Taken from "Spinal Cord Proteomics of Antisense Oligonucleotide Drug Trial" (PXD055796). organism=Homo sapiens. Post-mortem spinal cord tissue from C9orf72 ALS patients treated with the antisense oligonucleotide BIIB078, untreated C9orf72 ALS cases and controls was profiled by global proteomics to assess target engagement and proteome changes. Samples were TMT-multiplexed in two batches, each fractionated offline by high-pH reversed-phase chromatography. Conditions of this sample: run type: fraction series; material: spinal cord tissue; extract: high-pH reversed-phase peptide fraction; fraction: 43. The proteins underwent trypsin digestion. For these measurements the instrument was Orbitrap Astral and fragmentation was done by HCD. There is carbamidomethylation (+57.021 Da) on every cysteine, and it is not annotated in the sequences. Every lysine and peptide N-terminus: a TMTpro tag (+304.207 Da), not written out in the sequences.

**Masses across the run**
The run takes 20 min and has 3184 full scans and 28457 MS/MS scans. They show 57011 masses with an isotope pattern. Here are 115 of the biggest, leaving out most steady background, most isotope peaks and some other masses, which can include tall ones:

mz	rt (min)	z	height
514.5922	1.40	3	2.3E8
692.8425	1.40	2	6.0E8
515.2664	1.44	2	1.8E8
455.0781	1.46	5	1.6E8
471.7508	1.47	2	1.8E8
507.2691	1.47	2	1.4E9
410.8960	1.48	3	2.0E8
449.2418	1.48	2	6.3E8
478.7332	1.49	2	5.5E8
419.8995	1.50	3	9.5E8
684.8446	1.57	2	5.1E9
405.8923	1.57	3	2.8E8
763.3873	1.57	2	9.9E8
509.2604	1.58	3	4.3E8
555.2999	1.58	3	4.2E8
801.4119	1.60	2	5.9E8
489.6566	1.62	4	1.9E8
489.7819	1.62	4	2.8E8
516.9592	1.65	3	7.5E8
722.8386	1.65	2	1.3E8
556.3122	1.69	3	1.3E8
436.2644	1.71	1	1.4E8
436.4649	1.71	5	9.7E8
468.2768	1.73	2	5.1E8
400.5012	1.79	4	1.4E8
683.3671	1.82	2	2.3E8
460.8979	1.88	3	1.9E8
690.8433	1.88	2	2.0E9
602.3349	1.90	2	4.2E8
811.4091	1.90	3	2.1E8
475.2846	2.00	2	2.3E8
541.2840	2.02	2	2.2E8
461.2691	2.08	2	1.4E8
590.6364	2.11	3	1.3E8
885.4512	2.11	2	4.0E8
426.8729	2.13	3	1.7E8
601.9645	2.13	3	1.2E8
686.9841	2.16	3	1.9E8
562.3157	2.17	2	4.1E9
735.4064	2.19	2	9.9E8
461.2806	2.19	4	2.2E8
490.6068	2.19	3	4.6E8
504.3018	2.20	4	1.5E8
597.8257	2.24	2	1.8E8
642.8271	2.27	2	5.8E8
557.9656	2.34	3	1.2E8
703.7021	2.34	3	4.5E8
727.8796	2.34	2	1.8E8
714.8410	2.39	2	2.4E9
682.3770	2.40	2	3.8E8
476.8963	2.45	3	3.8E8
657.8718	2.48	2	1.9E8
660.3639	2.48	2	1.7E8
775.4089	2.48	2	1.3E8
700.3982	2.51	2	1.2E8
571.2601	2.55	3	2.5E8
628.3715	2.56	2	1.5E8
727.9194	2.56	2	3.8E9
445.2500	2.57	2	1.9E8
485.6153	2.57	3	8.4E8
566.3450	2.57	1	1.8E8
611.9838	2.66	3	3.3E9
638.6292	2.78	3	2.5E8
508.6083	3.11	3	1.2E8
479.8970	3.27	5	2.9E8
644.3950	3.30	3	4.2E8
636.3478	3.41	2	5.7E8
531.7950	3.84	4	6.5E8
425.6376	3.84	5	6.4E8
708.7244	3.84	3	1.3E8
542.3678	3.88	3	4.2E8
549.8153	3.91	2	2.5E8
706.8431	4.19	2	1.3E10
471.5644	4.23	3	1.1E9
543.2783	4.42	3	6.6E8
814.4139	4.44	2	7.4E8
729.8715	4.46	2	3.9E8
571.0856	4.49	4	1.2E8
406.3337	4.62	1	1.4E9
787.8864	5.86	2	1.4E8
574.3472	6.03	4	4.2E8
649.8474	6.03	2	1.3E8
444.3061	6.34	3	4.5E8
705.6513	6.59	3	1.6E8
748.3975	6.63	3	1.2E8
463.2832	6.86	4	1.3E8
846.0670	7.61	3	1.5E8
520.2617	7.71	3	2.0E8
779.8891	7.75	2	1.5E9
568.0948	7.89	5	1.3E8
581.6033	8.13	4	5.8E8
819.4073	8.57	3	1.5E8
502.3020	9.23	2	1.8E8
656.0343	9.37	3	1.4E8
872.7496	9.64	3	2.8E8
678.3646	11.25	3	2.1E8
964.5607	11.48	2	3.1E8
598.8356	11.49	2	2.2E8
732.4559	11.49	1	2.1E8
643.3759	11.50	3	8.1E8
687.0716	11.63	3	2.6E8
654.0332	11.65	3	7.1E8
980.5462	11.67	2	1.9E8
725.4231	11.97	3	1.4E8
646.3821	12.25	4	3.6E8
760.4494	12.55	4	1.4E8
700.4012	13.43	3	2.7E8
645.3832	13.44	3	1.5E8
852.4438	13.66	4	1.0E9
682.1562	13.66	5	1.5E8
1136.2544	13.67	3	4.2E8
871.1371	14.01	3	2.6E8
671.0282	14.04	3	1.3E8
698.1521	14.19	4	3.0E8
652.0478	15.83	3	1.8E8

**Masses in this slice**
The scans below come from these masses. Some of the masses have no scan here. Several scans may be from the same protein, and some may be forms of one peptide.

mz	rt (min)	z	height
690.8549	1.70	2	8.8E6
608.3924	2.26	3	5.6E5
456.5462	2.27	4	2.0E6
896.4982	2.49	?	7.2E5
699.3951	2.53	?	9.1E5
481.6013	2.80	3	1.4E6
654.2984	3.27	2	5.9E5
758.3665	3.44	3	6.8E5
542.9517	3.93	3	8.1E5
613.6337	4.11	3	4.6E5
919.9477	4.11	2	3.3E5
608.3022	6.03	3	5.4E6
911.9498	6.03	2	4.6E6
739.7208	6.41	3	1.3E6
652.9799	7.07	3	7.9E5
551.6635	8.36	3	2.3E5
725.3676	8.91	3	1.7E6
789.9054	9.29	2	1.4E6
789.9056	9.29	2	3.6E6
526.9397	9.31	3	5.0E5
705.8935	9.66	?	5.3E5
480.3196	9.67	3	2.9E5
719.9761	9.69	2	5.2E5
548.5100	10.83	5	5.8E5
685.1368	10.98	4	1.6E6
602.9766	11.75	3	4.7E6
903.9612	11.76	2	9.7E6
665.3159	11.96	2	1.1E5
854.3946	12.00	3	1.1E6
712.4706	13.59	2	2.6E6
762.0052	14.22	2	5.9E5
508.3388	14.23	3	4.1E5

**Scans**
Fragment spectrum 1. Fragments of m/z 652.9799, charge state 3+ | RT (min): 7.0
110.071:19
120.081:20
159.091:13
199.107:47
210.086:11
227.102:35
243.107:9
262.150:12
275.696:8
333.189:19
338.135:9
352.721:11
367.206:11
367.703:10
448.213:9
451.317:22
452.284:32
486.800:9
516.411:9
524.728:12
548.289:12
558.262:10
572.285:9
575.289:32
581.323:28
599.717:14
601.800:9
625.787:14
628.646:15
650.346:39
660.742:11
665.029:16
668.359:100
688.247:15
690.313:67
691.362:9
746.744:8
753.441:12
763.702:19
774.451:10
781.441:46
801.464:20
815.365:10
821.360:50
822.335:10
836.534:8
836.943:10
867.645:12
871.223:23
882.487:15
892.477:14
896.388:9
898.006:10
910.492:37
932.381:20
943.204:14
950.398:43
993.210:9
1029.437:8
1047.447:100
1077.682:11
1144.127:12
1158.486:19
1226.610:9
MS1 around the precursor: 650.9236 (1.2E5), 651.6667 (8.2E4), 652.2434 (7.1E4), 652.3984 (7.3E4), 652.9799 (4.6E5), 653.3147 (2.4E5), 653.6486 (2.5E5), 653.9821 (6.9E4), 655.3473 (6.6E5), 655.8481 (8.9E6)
Putative peptide: FESLEPEMN[Deamidated]NQASR [confident]
Peak identities:
imm F 120.081
int EP-CO 199.107
int EP 227.102
int NQ 243.107
y2 262.150
y3 333.189
b1 452.284
y5-NH3 558.262
y5 575.289
b2 581.323
b3-H2O 650.346
b3 668.359
y6 690.313
a4 753.441
b4 781.441
y7 821.360
a5 882.487
b5-H2O 892.477
b5 910.492
y8-H2O 932.381
y8 950.398
y9-H2O 1029.437
y9 1047.447
y10-H2O 1158.486

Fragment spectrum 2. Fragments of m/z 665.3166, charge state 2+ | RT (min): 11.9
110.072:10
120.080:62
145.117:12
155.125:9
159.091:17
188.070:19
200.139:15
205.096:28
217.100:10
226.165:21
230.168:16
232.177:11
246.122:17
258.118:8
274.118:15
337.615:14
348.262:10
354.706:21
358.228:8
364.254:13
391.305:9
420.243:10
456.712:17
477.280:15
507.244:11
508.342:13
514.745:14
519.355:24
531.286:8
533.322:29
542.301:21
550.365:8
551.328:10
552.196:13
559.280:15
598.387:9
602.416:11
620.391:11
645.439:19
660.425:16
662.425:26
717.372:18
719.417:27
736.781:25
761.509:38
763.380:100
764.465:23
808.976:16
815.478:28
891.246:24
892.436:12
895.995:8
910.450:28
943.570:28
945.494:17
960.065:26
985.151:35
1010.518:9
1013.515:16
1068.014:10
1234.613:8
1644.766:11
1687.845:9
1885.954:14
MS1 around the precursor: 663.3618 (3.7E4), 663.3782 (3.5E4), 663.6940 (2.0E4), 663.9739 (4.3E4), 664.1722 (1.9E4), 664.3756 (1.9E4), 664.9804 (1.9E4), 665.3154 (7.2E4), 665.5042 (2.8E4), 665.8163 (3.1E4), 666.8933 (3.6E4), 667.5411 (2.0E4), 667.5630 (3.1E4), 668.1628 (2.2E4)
Putative peptide: DLDDFQSW [confident]
Peak identities:
imm F 120.080
imm W 159.091
y1 205.096
y2-H2O 274.118
b1 420.243
b2 533.322
b4 763.380
b5-H2O 892.436
b5 910.450

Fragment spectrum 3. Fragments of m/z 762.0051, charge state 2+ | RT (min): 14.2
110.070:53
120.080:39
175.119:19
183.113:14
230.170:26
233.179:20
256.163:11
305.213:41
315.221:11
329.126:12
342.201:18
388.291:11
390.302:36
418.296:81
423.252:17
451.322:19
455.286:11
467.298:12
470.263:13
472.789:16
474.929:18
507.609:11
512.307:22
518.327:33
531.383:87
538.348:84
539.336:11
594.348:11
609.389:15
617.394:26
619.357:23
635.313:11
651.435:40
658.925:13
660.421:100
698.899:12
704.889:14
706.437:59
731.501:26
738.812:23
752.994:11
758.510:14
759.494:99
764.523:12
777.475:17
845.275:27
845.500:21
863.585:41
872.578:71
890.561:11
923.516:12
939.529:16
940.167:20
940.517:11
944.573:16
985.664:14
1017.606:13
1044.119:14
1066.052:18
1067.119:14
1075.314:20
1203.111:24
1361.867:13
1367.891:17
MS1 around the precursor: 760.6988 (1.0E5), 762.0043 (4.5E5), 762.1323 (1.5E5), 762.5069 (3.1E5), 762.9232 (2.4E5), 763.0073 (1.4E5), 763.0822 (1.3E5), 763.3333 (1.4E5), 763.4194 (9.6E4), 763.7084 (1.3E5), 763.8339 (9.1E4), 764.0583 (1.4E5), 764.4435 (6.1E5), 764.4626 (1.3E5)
Putative peptide: LLEVLISK [confident]
Peak identities:
cleaved tag 305.213
int LEV 342.201
a1 390.302
b1 418.296
y1 451.322
int LEVL 455.286
b2 531.383
y2 538.348
y3 651.435
b3 660.421
a4 731.501
parent-H2O²⁺ 752.994
b4 759.494
y4 764.523
y5 863.585
b5 872.578
b6 985.664

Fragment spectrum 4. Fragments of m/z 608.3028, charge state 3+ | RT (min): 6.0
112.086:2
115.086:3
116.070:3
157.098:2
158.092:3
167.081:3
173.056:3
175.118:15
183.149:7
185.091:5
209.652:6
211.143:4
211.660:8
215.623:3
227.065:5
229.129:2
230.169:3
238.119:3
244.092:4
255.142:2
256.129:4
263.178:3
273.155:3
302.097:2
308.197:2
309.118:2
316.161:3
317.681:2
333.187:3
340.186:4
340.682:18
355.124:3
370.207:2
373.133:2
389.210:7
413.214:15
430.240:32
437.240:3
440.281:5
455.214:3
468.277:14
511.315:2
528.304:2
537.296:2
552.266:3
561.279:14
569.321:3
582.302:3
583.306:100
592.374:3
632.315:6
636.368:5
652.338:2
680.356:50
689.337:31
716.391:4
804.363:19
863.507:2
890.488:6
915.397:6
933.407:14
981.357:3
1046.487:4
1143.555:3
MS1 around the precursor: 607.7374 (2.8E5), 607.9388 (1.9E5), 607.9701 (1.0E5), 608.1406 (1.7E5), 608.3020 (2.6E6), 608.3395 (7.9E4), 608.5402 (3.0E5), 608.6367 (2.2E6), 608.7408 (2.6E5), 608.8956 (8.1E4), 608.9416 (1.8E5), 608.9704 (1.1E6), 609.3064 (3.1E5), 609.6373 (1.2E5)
Putative peptide: YDPPLEDGAMPSAR [confident]
Peak identities:
imm R-NH3 112.086
int PS-CO 157.098
y1-NH3 158.092
int PS-H2O 167.081
int DG 173.056
y1 175.118
int PL-CO 183.149
int PS 185.091
int PL 211.143
y4²⁺ 215.623
y2-NH3 229.129
int PSA-H2O 238.119
int DGA 244.092
int PSA 256.129
int EDG 302.097
int PPL 308.197
y3-NH3 316.161
y3 333.187
int PLE 340.186
int EDGA 373.133
y4-NH3 413.214
y4 430.240
int PPLE 437.240
a1 440.281
int PLED 455.214
b1 468.277
int PPLED 552.266
y5 561.279
b2 583.306
y6 632.315
b3 680.356
y7 689.337
y8 804.363
b5 890.488
y9-H2O 915.397
y9 933.407
y10 1046.487

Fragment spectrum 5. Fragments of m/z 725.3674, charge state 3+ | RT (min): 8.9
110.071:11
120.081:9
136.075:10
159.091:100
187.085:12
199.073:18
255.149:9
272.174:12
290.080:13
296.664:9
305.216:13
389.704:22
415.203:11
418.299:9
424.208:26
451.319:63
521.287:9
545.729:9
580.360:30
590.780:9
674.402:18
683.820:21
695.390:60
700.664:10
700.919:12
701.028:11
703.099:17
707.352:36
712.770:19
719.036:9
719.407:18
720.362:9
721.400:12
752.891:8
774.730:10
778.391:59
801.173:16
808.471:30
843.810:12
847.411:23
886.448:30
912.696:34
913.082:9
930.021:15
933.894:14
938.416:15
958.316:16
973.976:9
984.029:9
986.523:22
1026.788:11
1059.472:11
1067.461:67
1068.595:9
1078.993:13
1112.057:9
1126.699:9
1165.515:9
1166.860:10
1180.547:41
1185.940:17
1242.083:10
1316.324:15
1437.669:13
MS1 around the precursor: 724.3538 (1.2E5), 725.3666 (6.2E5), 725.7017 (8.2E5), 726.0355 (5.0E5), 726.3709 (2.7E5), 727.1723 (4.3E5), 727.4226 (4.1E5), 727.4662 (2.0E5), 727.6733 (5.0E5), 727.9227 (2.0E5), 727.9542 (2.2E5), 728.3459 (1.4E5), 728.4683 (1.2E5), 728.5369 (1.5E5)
Putative peptide: SEADACELWIDEK [confident]
Peak identities:
imm W 159.091
int CE 290.080
cleaved tag 305.216
y1 451.319
b2 521.287
y2 580.360
y3 695.390
b4 707.352
b5 778.391
y4 808.471
b6 938.416
b7 1067.461
b8 1180.547

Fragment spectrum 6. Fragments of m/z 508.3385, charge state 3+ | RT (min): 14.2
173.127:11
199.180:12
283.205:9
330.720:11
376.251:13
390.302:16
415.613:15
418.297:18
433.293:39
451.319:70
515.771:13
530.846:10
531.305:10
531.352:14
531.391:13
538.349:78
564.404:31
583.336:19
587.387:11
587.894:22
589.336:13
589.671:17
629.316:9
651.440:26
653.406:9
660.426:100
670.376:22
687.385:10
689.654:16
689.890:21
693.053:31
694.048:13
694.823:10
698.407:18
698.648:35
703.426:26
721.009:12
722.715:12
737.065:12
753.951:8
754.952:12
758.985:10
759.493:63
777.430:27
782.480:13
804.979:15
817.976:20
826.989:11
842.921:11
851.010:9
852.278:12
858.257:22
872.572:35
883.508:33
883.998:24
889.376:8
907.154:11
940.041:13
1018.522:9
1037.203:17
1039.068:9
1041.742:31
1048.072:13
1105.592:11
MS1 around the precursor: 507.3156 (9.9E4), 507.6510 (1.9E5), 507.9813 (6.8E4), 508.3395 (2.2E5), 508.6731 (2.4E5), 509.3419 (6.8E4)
The same neutral mass as scan 3, at another charge and at about the same time. Shared peaks include that scan's b1, b2, b3, b4, b5, y1, y2 and y3.
Putative peptide: LLEVLISK [confident]
Peak identities:
a1 390.302
b1 418.297
y1 451.319
b2 531.391
y2 538.349
y3 651.440
b3 660.426
b4 759.493
b5 872.572

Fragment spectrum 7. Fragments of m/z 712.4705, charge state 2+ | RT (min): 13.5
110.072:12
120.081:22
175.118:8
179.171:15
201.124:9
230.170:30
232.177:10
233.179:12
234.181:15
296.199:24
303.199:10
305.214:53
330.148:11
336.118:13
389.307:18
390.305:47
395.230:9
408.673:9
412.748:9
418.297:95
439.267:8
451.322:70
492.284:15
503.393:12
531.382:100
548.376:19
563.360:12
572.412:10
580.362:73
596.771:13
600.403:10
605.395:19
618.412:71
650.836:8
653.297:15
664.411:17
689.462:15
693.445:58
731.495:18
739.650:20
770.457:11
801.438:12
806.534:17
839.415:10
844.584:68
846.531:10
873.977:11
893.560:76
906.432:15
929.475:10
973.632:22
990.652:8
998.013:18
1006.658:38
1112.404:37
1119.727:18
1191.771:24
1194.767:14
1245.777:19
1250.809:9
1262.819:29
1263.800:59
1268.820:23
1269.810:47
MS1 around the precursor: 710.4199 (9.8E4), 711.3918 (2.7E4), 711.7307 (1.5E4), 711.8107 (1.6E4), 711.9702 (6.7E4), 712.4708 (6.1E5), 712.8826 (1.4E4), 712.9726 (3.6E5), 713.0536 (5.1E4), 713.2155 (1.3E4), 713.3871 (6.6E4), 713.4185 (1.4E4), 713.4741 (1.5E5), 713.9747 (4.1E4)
Putative peptide: LLSLLEK [fairly confident]; else LISLIEK [doubtful]
Peak identities for the leading candidate:
int LS 201.124
cleaved tag 305.214
a1 390.305
b1 418.297
y1 451.322
a2 503.393
b2 531.382
y2 580.362
b3-H2O 600.403
b3 618.412
y3 693.445
b4 731.495
y4 806.534
b5 844.584
y5 893.560
b6 973.632
y6 1006.658

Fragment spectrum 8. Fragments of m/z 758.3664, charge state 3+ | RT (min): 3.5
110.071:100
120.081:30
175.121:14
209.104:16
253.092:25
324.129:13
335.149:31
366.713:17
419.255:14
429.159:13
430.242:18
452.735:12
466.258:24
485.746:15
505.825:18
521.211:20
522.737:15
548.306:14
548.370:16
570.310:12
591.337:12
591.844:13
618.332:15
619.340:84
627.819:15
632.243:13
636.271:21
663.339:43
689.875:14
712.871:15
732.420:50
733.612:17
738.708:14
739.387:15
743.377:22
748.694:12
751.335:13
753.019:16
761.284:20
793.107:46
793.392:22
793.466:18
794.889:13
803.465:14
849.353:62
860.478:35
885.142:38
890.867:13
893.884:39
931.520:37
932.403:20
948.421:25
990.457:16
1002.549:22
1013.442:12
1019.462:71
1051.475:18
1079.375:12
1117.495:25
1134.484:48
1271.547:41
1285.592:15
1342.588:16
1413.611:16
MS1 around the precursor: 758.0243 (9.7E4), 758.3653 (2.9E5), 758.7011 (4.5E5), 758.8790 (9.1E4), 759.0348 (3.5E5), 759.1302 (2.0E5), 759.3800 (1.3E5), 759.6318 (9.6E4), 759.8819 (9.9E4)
Putative peptide: NEAIQAAHDAVAQEGQ[Deamidated]CR [fairly confident]
Peak identities:
imm H 110.071
y1 175.121
int AH 209.104
int HD 253.092
int AHD 324.129
y2 335.149
b1 419.255
y4 521.211
b2 548.306
b8²⁺ 570.310
a3 591.337
b3 619.340
b9²⁺ 627.819
y5-H2O 632.243
y11²⁺ 636.271
b10²⁺ 663.339
b11²⁺ 712.871
b4 732.420
b12-H2O²⁺ 739.387
y6-NH3 761.284
y7 849.353
b5 860.478
b6 931.520
y8 948.421
b7 1002.549
y9 1019.462
y10 1134.484
y11 1271.547
y12 1342.588
y13 1413.611

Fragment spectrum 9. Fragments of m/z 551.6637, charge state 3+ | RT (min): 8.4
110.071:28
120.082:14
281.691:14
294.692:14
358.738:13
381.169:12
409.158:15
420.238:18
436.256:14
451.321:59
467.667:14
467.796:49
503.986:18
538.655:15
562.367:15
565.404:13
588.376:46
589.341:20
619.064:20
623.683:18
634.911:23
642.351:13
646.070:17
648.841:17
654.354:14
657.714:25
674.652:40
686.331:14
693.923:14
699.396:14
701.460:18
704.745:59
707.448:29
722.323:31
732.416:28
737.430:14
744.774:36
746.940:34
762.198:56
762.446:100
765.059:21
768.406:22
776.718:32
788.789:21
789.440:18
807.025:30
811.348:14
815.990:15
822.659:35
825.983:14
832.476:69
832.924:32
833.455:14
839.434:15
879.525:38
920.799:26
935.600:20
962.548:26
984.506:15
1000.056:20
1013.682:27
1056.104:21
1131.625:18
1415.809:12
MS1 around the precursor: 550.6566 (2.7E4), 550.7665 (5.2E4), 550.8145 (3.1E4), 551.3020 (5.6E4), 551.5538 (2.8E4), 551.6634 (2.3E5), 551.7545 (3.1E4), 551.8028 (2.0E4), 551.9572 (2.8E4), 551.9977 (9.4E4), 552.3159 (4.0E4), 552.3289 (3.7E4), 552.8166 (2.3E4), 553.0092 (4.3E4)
Putative peptide: MAFNALIHK [confident]
Peak identities:
imm H 110.071
imm F 120.082
y2²⁺ 294.692
b1 436.256
y1 451.321
y2 588.376
b3 654.354
y3 701.460
b4 768.406
b5 839.434

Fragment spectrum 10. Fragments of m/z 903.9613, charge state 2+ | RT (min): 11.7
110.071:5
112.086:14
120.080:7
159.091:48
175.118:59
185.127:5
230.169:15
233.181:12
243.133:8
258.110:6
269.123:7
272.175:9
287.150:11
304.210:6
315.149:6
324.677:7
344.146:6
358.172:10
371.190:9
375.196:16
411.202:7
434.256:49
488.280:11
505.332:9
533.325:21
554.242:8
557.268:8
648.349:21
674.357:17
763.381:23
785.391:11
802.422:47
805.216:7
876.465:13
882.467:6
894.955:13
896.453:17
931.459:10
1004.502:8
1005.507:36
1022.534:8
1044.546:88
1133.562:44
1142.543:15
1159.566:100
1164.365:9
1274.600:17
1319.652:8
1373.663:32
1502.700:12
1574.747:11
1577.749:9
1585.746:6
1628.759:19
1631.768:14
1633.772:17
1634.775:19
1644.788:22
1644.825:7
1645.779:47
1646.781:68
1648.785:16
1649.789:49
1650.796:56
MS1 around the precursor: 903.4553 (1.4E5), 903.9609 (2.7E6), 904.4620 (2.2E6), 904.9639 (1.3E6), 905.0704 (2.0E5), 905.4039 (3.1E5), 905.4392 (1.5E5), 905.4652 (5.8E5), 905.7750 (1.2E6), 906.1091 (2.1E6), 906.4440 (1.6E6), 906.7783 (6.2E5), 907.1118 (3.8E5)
Putative peptide: EVDDLEQWIAER [confident]
Peak identities:
imm R-NH3 112.086
imm W 159.091
y1 175.118
int IA 185.127
int LE 243.133
int EQ 258.110
int DDL 344.146
y3-NH3 358.172
int LEQ 371.190
y3 375.196
b1 434.256
y4 488.280
a2 505.332
b2 533.325
int LEQW 557.268
b3 648.349
y5 674.357
b4 763.381
y6-NH3 785.391
y6 802.422
b5 876.465
parent-H2O²⁺ 894.955
y7 931.459
b6 1005.507
y8 1044.546
b7 1133.562
y9-NH3 1142.543
y9 1159.566
y10 1274.600
b8 1319.652
y11 1373.663

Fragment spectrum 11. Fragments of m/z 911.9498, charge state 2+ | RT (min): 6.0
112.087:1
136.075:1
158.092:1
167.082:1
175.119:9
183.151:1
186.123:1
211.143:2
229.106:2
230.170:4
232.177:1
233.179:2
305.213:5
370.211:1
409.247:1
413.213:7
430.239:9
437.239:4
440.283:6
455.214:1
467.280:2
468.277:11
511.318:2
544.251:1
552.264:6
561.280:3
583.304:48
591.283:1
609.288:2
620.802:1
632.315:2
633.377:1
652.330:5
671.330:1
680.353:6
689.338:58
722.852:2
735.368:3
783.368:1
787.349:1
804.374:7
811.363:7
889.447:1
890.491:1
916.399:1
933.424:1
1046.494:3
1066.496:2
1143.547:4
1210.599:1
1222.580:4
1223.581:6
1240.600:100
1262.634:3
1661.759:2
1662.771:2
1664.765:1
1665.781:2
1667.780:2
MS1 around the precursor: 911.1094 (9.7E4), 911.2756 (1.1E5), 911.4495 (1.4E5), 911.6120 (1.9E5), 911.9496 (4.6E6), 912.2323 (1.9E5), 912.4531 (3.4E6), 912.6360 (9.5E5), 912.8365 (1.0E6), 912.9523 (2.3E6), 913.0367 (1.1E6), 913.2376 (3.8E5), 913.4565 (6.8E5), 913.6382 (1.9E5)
The same neutral mass as scan 4, at another charge and at about the same time. Recurring here: that scan's b5, y1, y4, y5, y6, y7, y8 and y10.
Putative peptide: YDPPLEDGAMPSAR [confident]
Peak identities:
imm R-NH3 112.087
imm Y 136.075
y1-NH3 158.092
y1 175.119
int PL-CO 183.151
int PL 211.143
cleaved tag 305.213
y4-NH3 413.213
y4 430.239
int PPLE 437.239
a1 440.283
int PLED 455.214
b1 468.277
y5-NH3 544.251
int PPLED 552.264
y5 561.280
b2 583.304
int PPLEDG 609.288
y12²⁺ 620.802
y6 632.315
y7-H2O 671.330
b3 680.353
y7 689.338
y8-NH3 787.349
y8 804.374
b5 890.491
y10 1046.494
y11 1143.547
y12-H2O 1222.580
y12-NH3 1223.581
y12 1240.600
b9 1262.634

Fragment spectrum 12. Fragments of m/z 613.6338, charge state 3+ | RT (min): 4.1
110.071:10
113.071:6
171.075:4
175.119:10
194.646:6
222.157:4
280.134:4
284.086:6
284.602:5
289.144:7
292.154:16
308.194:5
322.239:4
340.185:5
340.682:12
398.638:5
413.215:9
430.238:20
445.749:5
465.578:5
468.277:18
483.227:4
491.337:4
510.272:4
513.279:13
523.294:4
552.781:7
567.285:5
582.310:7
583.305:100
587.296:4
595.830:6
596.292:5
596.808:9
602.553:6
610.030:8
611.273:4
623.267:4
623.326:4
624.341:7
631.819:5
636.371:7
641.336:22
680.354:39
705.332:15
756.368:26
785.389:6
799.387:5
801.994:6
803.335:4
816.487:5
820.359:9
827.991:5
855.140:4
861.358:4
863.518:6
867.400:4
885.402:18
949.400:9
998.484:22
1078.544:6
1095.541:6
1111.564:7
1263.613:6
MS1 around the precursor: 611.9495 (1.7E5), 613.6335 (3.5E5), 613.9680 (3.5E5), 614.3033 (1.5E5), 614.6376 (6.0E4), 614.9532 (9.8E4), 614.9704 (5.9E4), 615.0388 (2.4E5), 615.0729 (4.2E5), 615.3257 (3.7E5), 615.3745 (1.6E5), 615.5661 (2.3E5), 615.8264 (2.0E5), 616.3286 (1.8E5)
Against scan 4, this peptide measures about 15.99 Da heavier. Shared peaks include that scan's b1, b2, b3, y1 and y4. Moved by the same mass: that scan's y7 to 705.332, y8 to 820.359, y9 to 949.400.
Putative peptide: YDPPLEDGAM[Oxidation]PSAR [confident]
Peak identities:
y1 175.119
y5-H2O²⁺ 280.134
y5²⁺ 289.144
int PPL 308.194
int PLE 340.185
y4-NH3 413.215
y4 430.238
b1 468.277
y5-CH4SO 513.279
b2 583.305
y7-CH4SO 641.336
b3 680.354
y7 705.332
y8-NH3 803.335
y8 820.359
y9-CH4SO 885.402
y9 949.400
y10-CH4SO 998.484
y11-CH4SO 1095.541

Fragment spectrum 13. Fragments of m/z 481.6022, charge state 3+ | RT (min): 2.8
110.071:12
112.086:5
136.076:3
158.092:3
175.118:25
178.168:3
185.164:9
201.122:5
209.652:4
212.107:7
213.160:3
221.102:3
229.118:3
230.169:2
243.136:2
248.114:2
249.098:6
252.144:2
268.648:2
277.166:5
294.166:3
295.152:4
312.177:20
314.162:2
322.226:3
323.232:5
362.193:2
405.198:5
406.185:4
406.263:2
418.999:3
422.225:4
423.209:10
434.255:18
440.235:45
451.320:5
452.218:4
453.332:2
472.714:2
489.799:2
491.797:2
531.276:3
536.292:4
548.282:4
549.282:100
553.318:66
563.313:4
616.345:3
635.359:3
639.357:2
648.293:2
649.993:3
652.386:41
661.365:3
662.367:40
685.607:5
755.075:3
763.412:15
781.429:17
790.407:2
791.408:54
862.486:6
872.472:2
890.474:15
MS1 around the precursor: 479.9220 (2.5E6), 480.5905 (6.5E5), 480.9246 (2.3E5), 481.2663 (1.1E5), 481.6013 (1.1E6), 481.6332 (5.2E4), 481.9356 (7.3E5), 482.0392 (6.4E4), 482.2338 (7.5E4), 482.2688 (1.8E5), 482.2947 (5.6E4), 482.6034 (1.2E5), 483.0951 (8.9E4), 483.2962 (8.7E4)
Putative peptide: EDLEVIQHR [confident]
Peak identities:
imm H 110.071
imm R-NH3 112.086
y1-NH3 158.092
y1 175.118
int VI-CO 185.164
int DL-CO 201.122
y3-NH3²⁺ 212.107
int VI 213.160
int DL 229.118
y4-NH3²⁺ 268.648
y4²⁺ 277.166
y2-H2O 294.166
y2-NH3 295.152
y2 312.177
a1 406.263
y3-H2O 422.225
y3-NH3 423.209
b1 434.255
y3 440.235
b2-H2O 531.276
y4-NH3 536.292
b2 549.282
y4 553.318
y5-NH3 635.359
y5 652.386
b3 662.367
y6-H2O 763.412
y6 781.429
b4 791.408
a5 862.486
b5-H2O 872.472
b5 890.474

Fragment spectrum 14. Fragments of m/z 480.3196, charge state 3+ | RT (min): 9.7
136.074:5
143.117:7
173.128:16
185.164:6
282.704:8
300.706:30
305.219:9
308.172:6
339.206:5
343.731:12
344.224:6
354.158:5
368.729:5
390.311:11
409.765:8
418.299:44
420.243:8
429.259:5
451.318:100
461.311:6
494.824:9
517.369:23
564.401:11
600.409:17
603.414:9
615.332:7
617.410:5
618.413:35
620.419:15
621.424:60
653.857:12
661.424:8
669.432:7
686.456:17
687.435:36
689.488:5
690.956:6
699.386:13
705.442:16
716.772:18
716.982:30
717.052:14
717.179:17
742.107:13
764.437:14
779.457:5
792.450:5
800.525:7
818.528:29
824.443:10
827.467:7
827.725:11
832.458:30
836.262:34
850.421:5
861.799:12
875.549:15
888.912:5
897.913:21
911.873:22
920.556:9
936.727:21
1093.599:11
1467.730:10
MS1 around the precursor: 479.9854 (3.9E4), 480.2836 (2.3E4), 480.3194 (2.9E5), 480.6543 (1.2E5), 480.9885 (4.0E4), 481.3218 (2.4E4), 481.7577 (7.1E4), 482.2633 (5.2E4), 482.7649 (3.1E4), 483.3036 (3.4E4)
Putative peptide: IVTSLGLK [confident]
Peak identities:
y2²⁺ 282.704
b1 418.299
y1 451.318
b2 517.369
y2 564.401
y3-H2O 603.414
b3 618.413
y3 621.424
b4-H2O 687.435
b4 705.442
b5-H2O 800.525
b5 818.528
b6 875.549

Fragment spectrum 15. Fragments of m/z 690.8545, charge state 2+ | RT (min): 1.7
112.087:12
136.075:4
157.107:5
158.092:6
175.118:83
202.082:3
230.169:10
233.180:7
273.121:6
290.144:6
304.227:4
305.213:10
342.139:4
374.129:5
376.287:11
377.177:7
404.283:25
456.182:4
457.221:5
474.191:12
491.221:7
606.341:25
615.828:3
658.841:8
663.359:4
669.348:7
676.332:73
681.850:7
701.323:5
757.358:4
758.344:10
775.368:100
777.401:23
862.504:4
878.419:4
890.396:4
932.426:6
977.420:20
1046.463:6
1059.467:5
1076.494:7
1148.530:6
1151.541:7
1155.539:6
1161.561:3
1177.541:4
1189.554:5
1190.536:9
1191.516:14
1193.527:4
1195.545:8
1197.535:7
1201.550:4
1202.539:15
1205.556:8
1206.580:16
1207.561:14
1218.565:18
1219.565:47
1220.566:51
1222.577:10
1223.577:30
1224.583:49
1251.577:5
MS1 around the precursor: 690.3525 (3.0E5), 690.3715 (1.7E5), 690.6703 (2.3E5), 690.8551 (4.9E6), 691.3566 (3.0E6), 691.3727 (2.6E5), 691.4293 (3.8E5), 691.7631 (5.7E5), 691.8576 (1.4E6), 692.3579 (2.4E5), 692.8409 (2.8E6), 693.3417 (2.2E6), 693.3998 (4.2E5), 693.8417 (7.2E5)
Putative peptide: VSDGNINSDR [confident]
Peak identities:
imm R-NH3 112.087
y1-H2O 157.107
y1-NH3 158.092
y1 175.118
int NS 202.082
y2-NH3 273.121
y2 290.144
cleaved tag 305.213
int SDGN 374.129
a1 376.287
y3 377.177
b1 404.283
y4-NH3 474.191
y4 491.221
b3 606.341
b4 663.359
parent-H2O²⁺ 681.850
y6-NH3 701.323
y7-H2O 757.358
y7-NH3 758.344
y7 775.368
b5 777.401
y8 890.396
y9 977.420
b9-NH3 1189.554
b9 1206.580

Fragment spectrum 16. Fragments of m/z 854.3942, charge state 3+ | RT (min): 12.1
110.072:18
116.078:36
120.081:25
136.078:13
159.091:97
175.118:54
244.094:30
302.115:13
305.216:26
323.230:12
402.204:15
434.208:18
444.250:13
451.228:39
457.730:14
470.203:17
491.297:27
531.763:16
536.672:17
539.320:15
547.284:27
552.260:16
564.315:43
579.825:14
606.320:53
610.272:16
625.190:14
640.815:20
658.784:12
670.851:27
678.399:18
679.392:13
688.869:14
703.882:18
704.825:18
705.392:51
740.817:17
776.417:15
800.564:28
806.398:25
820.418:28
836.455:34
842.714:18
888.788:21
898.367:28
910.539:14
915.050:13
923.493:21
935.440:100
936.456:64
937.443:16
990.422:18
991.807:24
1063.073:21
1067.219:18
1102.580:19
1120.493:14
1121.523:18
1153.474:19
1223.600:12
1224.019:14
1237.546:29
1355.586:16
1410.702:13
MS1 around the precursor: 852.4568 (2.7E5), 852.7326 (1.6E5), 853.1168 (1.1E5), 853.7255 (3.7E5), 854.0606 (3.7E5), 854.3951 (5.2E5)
Putative peptide: WDVDDWDN[Deamidated]ENSSARLFER as its M+2 isotope [tentative]; else WDVDDWDNEN[Deamidated]SSARLFER as its M+2 isotope [doubtful]
Peak identities for the leading candidate:
imm F 120.081
imm W 159.091
y1 175.118
cleaved tag 305.216
y3-NH3 434.208
y3 451.228
b1 491.297
y9-NH3²⁺ 531.763
y4-NH3 547.284
y4 564.315
b2 606.320
b3 705.392
b4 820.418
b5 935.440
b6 1121.523

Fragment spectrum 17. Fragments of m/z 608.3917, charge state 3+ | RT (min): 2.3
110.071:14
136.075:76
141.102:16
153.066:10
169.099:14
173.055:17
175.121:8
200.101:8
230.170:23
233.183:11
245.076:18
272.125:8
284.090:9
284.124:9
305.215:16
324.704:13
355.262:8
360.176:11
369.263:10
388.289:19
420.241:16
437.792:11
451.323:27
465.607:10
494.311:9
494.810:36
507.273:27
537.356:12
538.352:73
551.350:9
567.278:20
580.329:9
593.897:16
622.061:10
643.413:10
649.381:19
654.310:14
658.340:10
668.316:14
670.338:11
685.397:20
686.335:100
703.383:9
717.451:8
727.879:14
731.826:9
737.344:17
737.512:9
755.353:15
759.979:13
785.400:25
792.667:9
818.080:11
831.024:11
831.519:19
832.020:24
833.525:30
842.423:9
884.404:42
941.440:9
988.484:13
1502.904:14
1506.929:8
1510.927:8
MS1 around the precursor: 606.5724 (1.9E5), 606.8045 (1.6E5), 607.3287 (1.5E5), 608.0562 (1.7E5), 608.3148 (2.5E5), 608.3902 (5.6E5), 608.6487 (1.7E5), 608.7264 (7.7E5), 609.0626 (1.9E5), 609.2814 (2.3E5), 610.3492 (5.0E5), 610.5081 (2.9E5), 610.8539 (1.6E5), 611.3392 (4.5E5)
Putative peptide: KHNLLASK [confident]
Peak identities:
imm H 110.071
cleaved tag 305.215
b1²⁺ 369.263
b2²⁺ 437.792
y1 451.323
b3²⁺ 494.810
y2 538.352
b4²⁺ 551.350
b6²⁺ 643.413
b1 737.512

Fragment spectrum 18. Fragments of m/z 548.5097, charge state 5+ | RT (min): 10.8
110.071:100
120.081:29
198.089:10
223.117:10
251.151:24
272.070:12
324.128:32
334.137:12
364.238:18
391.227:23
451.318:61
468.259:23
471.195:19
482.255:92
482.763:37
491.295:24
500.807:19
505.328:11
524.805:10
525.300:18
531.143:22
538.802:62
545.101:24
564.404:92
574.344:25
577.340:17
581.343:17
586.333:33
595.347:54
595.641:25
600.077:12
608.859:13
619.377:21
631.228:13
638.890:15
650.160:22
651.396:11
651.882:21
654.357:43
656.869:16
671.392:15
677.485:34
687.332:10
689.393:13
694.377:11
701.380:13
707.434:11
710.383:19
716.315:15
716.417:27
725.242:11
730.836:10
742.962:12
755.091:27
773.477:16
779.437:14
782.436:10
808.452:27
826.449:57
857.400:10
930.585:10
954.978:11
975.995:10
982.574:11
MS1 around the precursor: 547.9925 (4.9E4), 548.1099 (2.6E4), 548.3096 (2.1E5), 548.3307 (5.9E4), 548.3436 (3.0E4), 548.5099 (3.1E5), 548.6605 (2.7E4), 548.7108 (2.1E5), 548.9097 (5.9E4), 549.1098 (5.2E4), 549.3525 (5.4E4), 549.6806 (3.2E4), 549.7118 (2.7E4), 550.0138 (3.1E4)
Putative peptide: WPTHHLLIQCFADHILK as its M+1 isotope [confident]
Peak identities:
imm H 110.071
imm F 120.081
int HL 251.151
int ADH 324.128
int FAD 334.137
y1 451.318
int FADH 471.195
b5²⁺ 482.255
b1 491.295
y6²⁺ 500.807
b6²⁺ 538.802
y2 564.404
y7²⁺ 574.344
b7-H2O²⁺ 586.333
b7²⁺ 595.347
b8²⁺ 651.882
y8²⁺ 654.357
b3-H2O 671.392
y3 677.485
b3 689.393
b4-H2O 808.452
b4 826.449

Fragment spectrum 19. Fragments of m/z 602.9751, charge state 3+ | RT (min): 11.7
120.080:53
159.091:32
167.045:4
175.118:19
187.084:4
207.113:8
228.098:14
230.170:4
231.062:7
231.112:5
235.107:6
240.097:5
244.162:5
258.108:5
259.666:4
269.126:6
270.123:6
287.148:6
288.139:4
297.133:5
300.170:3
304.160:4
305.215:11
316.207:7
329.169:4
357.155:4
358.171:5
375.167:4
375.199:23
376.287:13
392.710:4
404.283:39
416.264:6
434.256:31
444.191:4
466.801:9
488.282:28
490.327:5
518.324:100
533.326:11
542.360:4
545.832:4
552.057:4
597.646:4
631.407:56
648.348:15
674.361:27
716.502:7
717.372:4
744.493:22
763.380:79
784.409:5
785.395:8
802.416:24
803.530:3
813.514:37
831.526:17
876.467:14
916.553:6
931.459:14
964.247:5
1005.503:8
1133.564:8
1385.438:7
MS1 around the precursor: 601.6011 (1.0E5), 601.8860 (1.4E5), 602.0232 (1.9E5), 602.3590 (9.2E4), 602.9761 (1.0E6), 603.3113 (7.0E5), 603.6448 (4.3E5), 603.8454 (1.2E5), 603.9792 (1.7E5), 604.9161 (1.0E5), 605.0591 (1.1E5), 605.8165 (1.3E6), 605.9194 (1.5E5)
Same neutral mass as scan 10, at another charge and at about the same time. Recurring here: scan 10's b6, b7, y1, y3, y4, y5, y6 and y7.
Putative peptide: EVDDLEQWIAER [confident]
Peak identities:
imm W 159.091
y1 175.118
int DD 231.062
int EQ-H2O 240.097
int EQ 258.108
int WI 300.170
y2 304.160
cleaved tag 305.215
y5-NH3²⁺ 329.169
y3-NH3 358.171
y3 375.199
y6-H2O²⁺ 392.710
b1 434.256
y4 488.282
b2 533.326
b3 648.348
y5 674.361
b4 763.380
y6-H2O 784.409
y6-NH3 785.395
y6 802.416
b5 876.467
y7 931.459
b6 1005.503
b7 1133.564

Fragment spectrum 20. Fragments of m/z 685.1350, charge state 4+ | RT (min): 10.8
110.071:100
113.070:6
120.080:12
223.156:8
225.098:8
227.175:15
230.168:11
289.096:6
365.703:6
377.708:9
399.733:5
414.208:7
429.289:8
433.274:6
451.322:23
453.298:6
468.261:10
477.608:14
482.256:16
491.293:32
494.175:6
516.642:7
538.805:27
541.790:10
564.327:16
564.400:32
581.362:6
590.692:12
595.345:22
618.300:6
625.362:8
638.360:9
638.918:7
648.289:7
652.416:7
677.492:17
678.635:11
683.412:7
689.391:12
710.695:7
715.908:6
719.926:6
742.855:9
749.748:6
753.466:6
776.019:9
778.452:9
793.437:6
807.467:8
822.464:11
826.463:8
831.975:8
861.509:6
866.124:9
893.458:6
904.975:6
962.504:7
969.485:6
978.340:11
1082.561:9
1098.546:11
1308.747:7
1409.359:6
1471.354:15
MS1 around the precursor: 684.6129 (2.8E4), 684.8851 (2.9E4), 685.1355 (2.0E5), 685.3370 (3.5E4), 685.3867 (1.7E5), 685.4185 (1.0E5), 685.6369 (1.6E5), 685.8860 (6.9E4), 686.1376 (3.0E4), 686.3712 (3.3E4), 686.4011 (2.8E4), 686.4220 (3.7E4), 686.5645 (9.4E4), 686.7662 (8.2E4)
Putative peptide: WPTHHLLIQCFADHILK [confident]
Peak identities:
imm H 110.071
imm F 120.080
int LL 227.175
int QC 289.096
y1 451.322
b9³⁺ 477.608
b5²⁺ 482.256
b1 491.293
b6²⁺ 538.805
y2 564.400
b7²⁺ 595.345
y3 677.492
b3 689.391
b9²⁺ 715.908
y16³⁺ 749.748
y11-H2O²⁺ 822.464
b4 826.463
b12²⁺ 904.975
b13²⁺ 962.504

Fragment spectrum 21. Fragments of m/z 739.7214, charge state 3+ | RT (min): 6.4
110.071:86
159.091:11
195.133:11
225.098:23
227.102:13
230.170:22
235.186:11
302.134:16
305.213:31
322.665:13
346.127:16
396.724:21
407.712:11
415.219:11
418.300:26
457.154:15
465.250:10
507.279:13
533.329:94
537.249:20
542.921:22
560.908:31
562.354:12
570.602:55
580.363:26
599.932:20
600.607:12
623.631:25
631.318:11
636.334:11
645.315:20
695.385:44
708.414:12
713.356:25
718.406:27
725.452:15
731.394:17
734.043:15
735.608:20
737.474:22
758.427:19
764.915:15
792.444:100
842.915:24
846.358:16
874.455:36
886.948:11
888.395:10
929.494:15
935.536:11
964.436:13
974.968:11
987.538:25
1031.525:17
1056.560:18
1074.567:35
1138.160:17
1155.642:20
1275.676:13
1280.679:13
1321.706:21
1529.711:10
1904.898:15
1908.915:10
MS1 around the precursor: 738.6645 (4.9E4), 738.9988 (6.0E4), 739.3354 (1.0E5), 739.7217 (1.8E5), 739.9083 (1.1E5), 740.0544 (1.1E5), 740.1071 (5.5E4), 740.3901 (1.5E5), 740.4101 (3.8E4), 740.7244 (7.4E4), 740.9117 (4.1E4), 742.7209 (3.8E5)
Putative peptide: LDPEDISVDHPDEK [confident]
Peak identities:
imm H 110.071
int PE 227.102
int SVD 302.134
cleaved tag 305.213
y4²⁺ 396.724
int DISV 415.219
b1 418.300
int DPED 457.154
y5²⁺ 465.250
b2 533.329
y2-H2O 562.354
y2 580.363
y3 695.385
b10²⁺ 713.356
parent-NH3³⁺ 734.043
y4 792.444
y12²⁺ 842.915
b5 874.455
y5 929.494
b6 987.538
b7-H2O 1056.560
b7 1074.567
b8-H2O 1155.642

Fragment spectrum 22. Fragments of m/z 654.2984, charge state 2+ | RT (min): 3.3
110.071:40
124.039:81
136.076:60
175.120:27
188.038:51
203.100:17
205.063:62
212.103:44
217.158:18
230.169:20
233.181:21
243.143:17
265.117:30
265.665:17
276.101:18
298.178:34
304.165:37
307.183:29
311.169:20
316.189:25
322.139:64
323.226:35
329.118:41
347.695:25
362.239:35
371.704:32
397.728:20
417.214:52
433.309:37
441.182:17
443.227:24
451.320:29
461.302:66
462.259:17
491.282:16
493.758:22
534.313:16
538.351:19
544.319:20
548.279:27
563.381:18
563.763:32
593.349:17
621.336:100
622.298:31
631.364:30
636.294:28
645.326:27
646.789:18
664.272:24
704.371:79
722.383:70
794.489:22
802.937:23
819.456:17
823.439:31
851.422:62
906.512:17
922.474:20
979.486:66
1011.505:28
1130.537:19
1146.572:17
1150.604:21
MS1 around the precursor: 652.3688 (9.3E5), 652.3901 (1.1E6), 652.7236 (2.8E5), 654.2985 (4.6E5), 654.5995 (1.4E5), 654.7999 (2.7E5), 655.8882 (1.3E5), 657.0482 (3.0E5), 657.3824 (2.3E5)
Putative peptide: GVCTEAGM[Oxidation]Y [confident]
Peak identities:
imm Y 136.076
y2-CH4SO 265.117
int AGM[Oxidation] 276.101
y3-CH4SO 322.139
y2 329.118
b1 362.239
a2 433.309
b2 461.302
a3 593.349
b3 621.336
parent-CH4SO²⁺ 622.298
b4-H2O 704.371
b4 722.383
b5 851.422
b6 922.474
b7 979.486

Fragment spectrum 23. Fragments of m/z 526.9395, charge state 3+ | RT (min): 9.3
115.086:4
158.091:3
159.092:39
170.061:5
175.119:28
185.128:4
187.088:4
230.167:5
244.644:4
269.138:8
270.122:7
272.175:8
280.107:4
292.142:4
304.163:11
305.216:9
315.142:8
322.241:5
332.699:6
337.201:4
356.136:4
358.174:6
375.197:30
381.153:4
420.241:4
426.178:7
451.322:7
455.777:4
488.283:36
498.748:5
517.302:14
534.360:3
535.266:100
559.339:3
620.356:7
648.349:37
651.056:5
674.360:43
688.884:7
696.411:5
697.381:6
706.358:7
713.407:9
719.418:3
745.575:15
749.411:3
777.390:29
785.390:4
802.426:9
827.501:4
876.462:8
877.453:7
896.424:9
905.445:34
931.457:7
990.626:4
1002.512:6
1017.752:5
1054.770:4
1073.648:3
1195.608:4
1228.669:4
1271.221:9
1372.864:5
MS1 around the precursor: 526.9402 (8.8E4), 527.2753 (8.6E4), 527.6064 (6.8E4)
Relative to scan 19, this peptide measures about 228.11 Da lighter. The peaks in common include that scan's y1, y2, y3, y4, y5, y6 and y7. Moved by the same mass: that scan's b3 to 420.241 (b1 here), b4 to 535.266 (b2 here), b5 to 648.349 (b3 here), b6 to 777.390 (b4 here), b7 to 905.445 (b5 here).
Putative peptide: DDLEQWIAER [confident]
Peak identities:
y1-NH3 158.091
imm W 159.092
y1 175.119
int IA 185.128
y4²⁺ 244.644
y2 304.163
int QW 315.142
y3-NH3 358.174
y3 375.197
b1 420.241
y4 488.283
b2 535.266
a3 620.356
b3 648.349
y5 674.360
b4 777.390
y6-NH3 785.390
y6 802.426
a5 877.453
b5 905.445
y7 931.457

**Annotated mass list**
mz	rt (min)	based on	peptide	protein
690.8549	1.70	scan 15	VSDGNINSDR	SPTBN1
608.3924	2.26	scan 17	KHNLLASK	SPTBN1
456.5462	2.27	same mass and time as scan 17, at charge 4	KHNLLASK	SPTBN1
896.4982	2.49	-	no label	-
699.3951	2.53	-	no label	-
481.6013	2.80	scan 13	EDLEVIQHR	SPTBN1
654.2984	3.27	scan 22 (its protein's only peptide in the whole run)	GVCTEAGM[Oxidation]Y	PSMC5 (rests on one peptide)
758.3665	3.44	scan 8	NEAIQAAHDAVAQEGQ[Deamidated]CR	UCHL1
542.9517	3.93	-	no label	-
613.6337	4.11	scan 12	YDPPLEDGAM[Oxidation]PSAR	CAPZB
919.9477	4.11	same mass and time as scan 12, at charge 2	YDPPLEDGAM[Oxidation]PSAR	CAPZB
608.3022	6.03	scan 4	YDPPLEDGAMPSAR	CAPZB
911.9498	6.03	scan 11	YDPPLEDGAMPSAR	CAPZB
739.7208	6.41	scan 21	LDPEDISVDHPDEK	SPTBN1
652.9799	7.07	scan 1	FESLEPEMN[Deamidated]NQASR	SPTBN1
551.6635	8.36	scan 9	MAFNALIHK	SPTBN1
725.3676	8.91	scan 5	SEADACELWIDEK	SPTBN1
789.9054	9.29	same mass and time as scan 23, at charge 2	DDLEQWIAER	SPTBN1
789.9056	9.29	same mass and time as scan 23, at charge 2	DDLEQWIAER	SPTBN1
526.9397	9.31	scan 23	DDLEQWIAER	SPTBN1
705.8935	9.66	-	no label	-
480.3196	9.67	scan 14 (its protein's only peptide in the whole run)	IVTSLGLK	EFL1 (rests on one peptide)
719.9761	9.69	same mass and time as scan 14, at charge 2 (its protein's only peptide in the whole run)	IVTSLGLK	EFL1 (rests on one peptide)
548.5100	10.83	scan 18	WPTHHLLIQCFADHILK as its M+1 isotope	FECH
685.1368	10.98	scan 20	WPTHHLLIQCFADHILK	FECH
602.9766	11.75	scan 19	EVDDLEQWIAER	SPTBN1
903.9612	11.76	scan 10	EVDDLEQWIAER	SPTBN1
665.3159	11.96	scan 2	DLDDFQSW	SPTBN1
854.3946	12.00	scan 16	WDVDDWDN[Deamidated]ENSSARLFER as its M+2 isotope (uncertain)	SPTBN1
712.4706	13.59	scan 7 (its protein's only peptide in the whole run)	LLSLLEK	LYST (or a close relative) (rests on one peptide)
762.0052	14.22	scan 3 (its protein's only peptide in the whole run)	LLEVLISK	FAM13A (or a close relative) (rests on one peptide)
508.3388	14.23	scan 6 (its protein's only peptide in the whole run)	LLEVLISK	FAM13A (or a close relative) (rests on one peptide)

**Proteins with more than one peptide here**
- Scans 1, 2, 5, 9, 10, 13, 15, 16, 17, 19, 21 and 23: 11 peptides of Spectrin beta chain, non-erythrocytic 1 (SPTBN1, Q01082). These scans cover residues 25-42, 206-214, 251-264, 856-868, 882-904, 1070-1077, 1236-1245, 1478-1485 and 1706-1717 of its 2364 residues.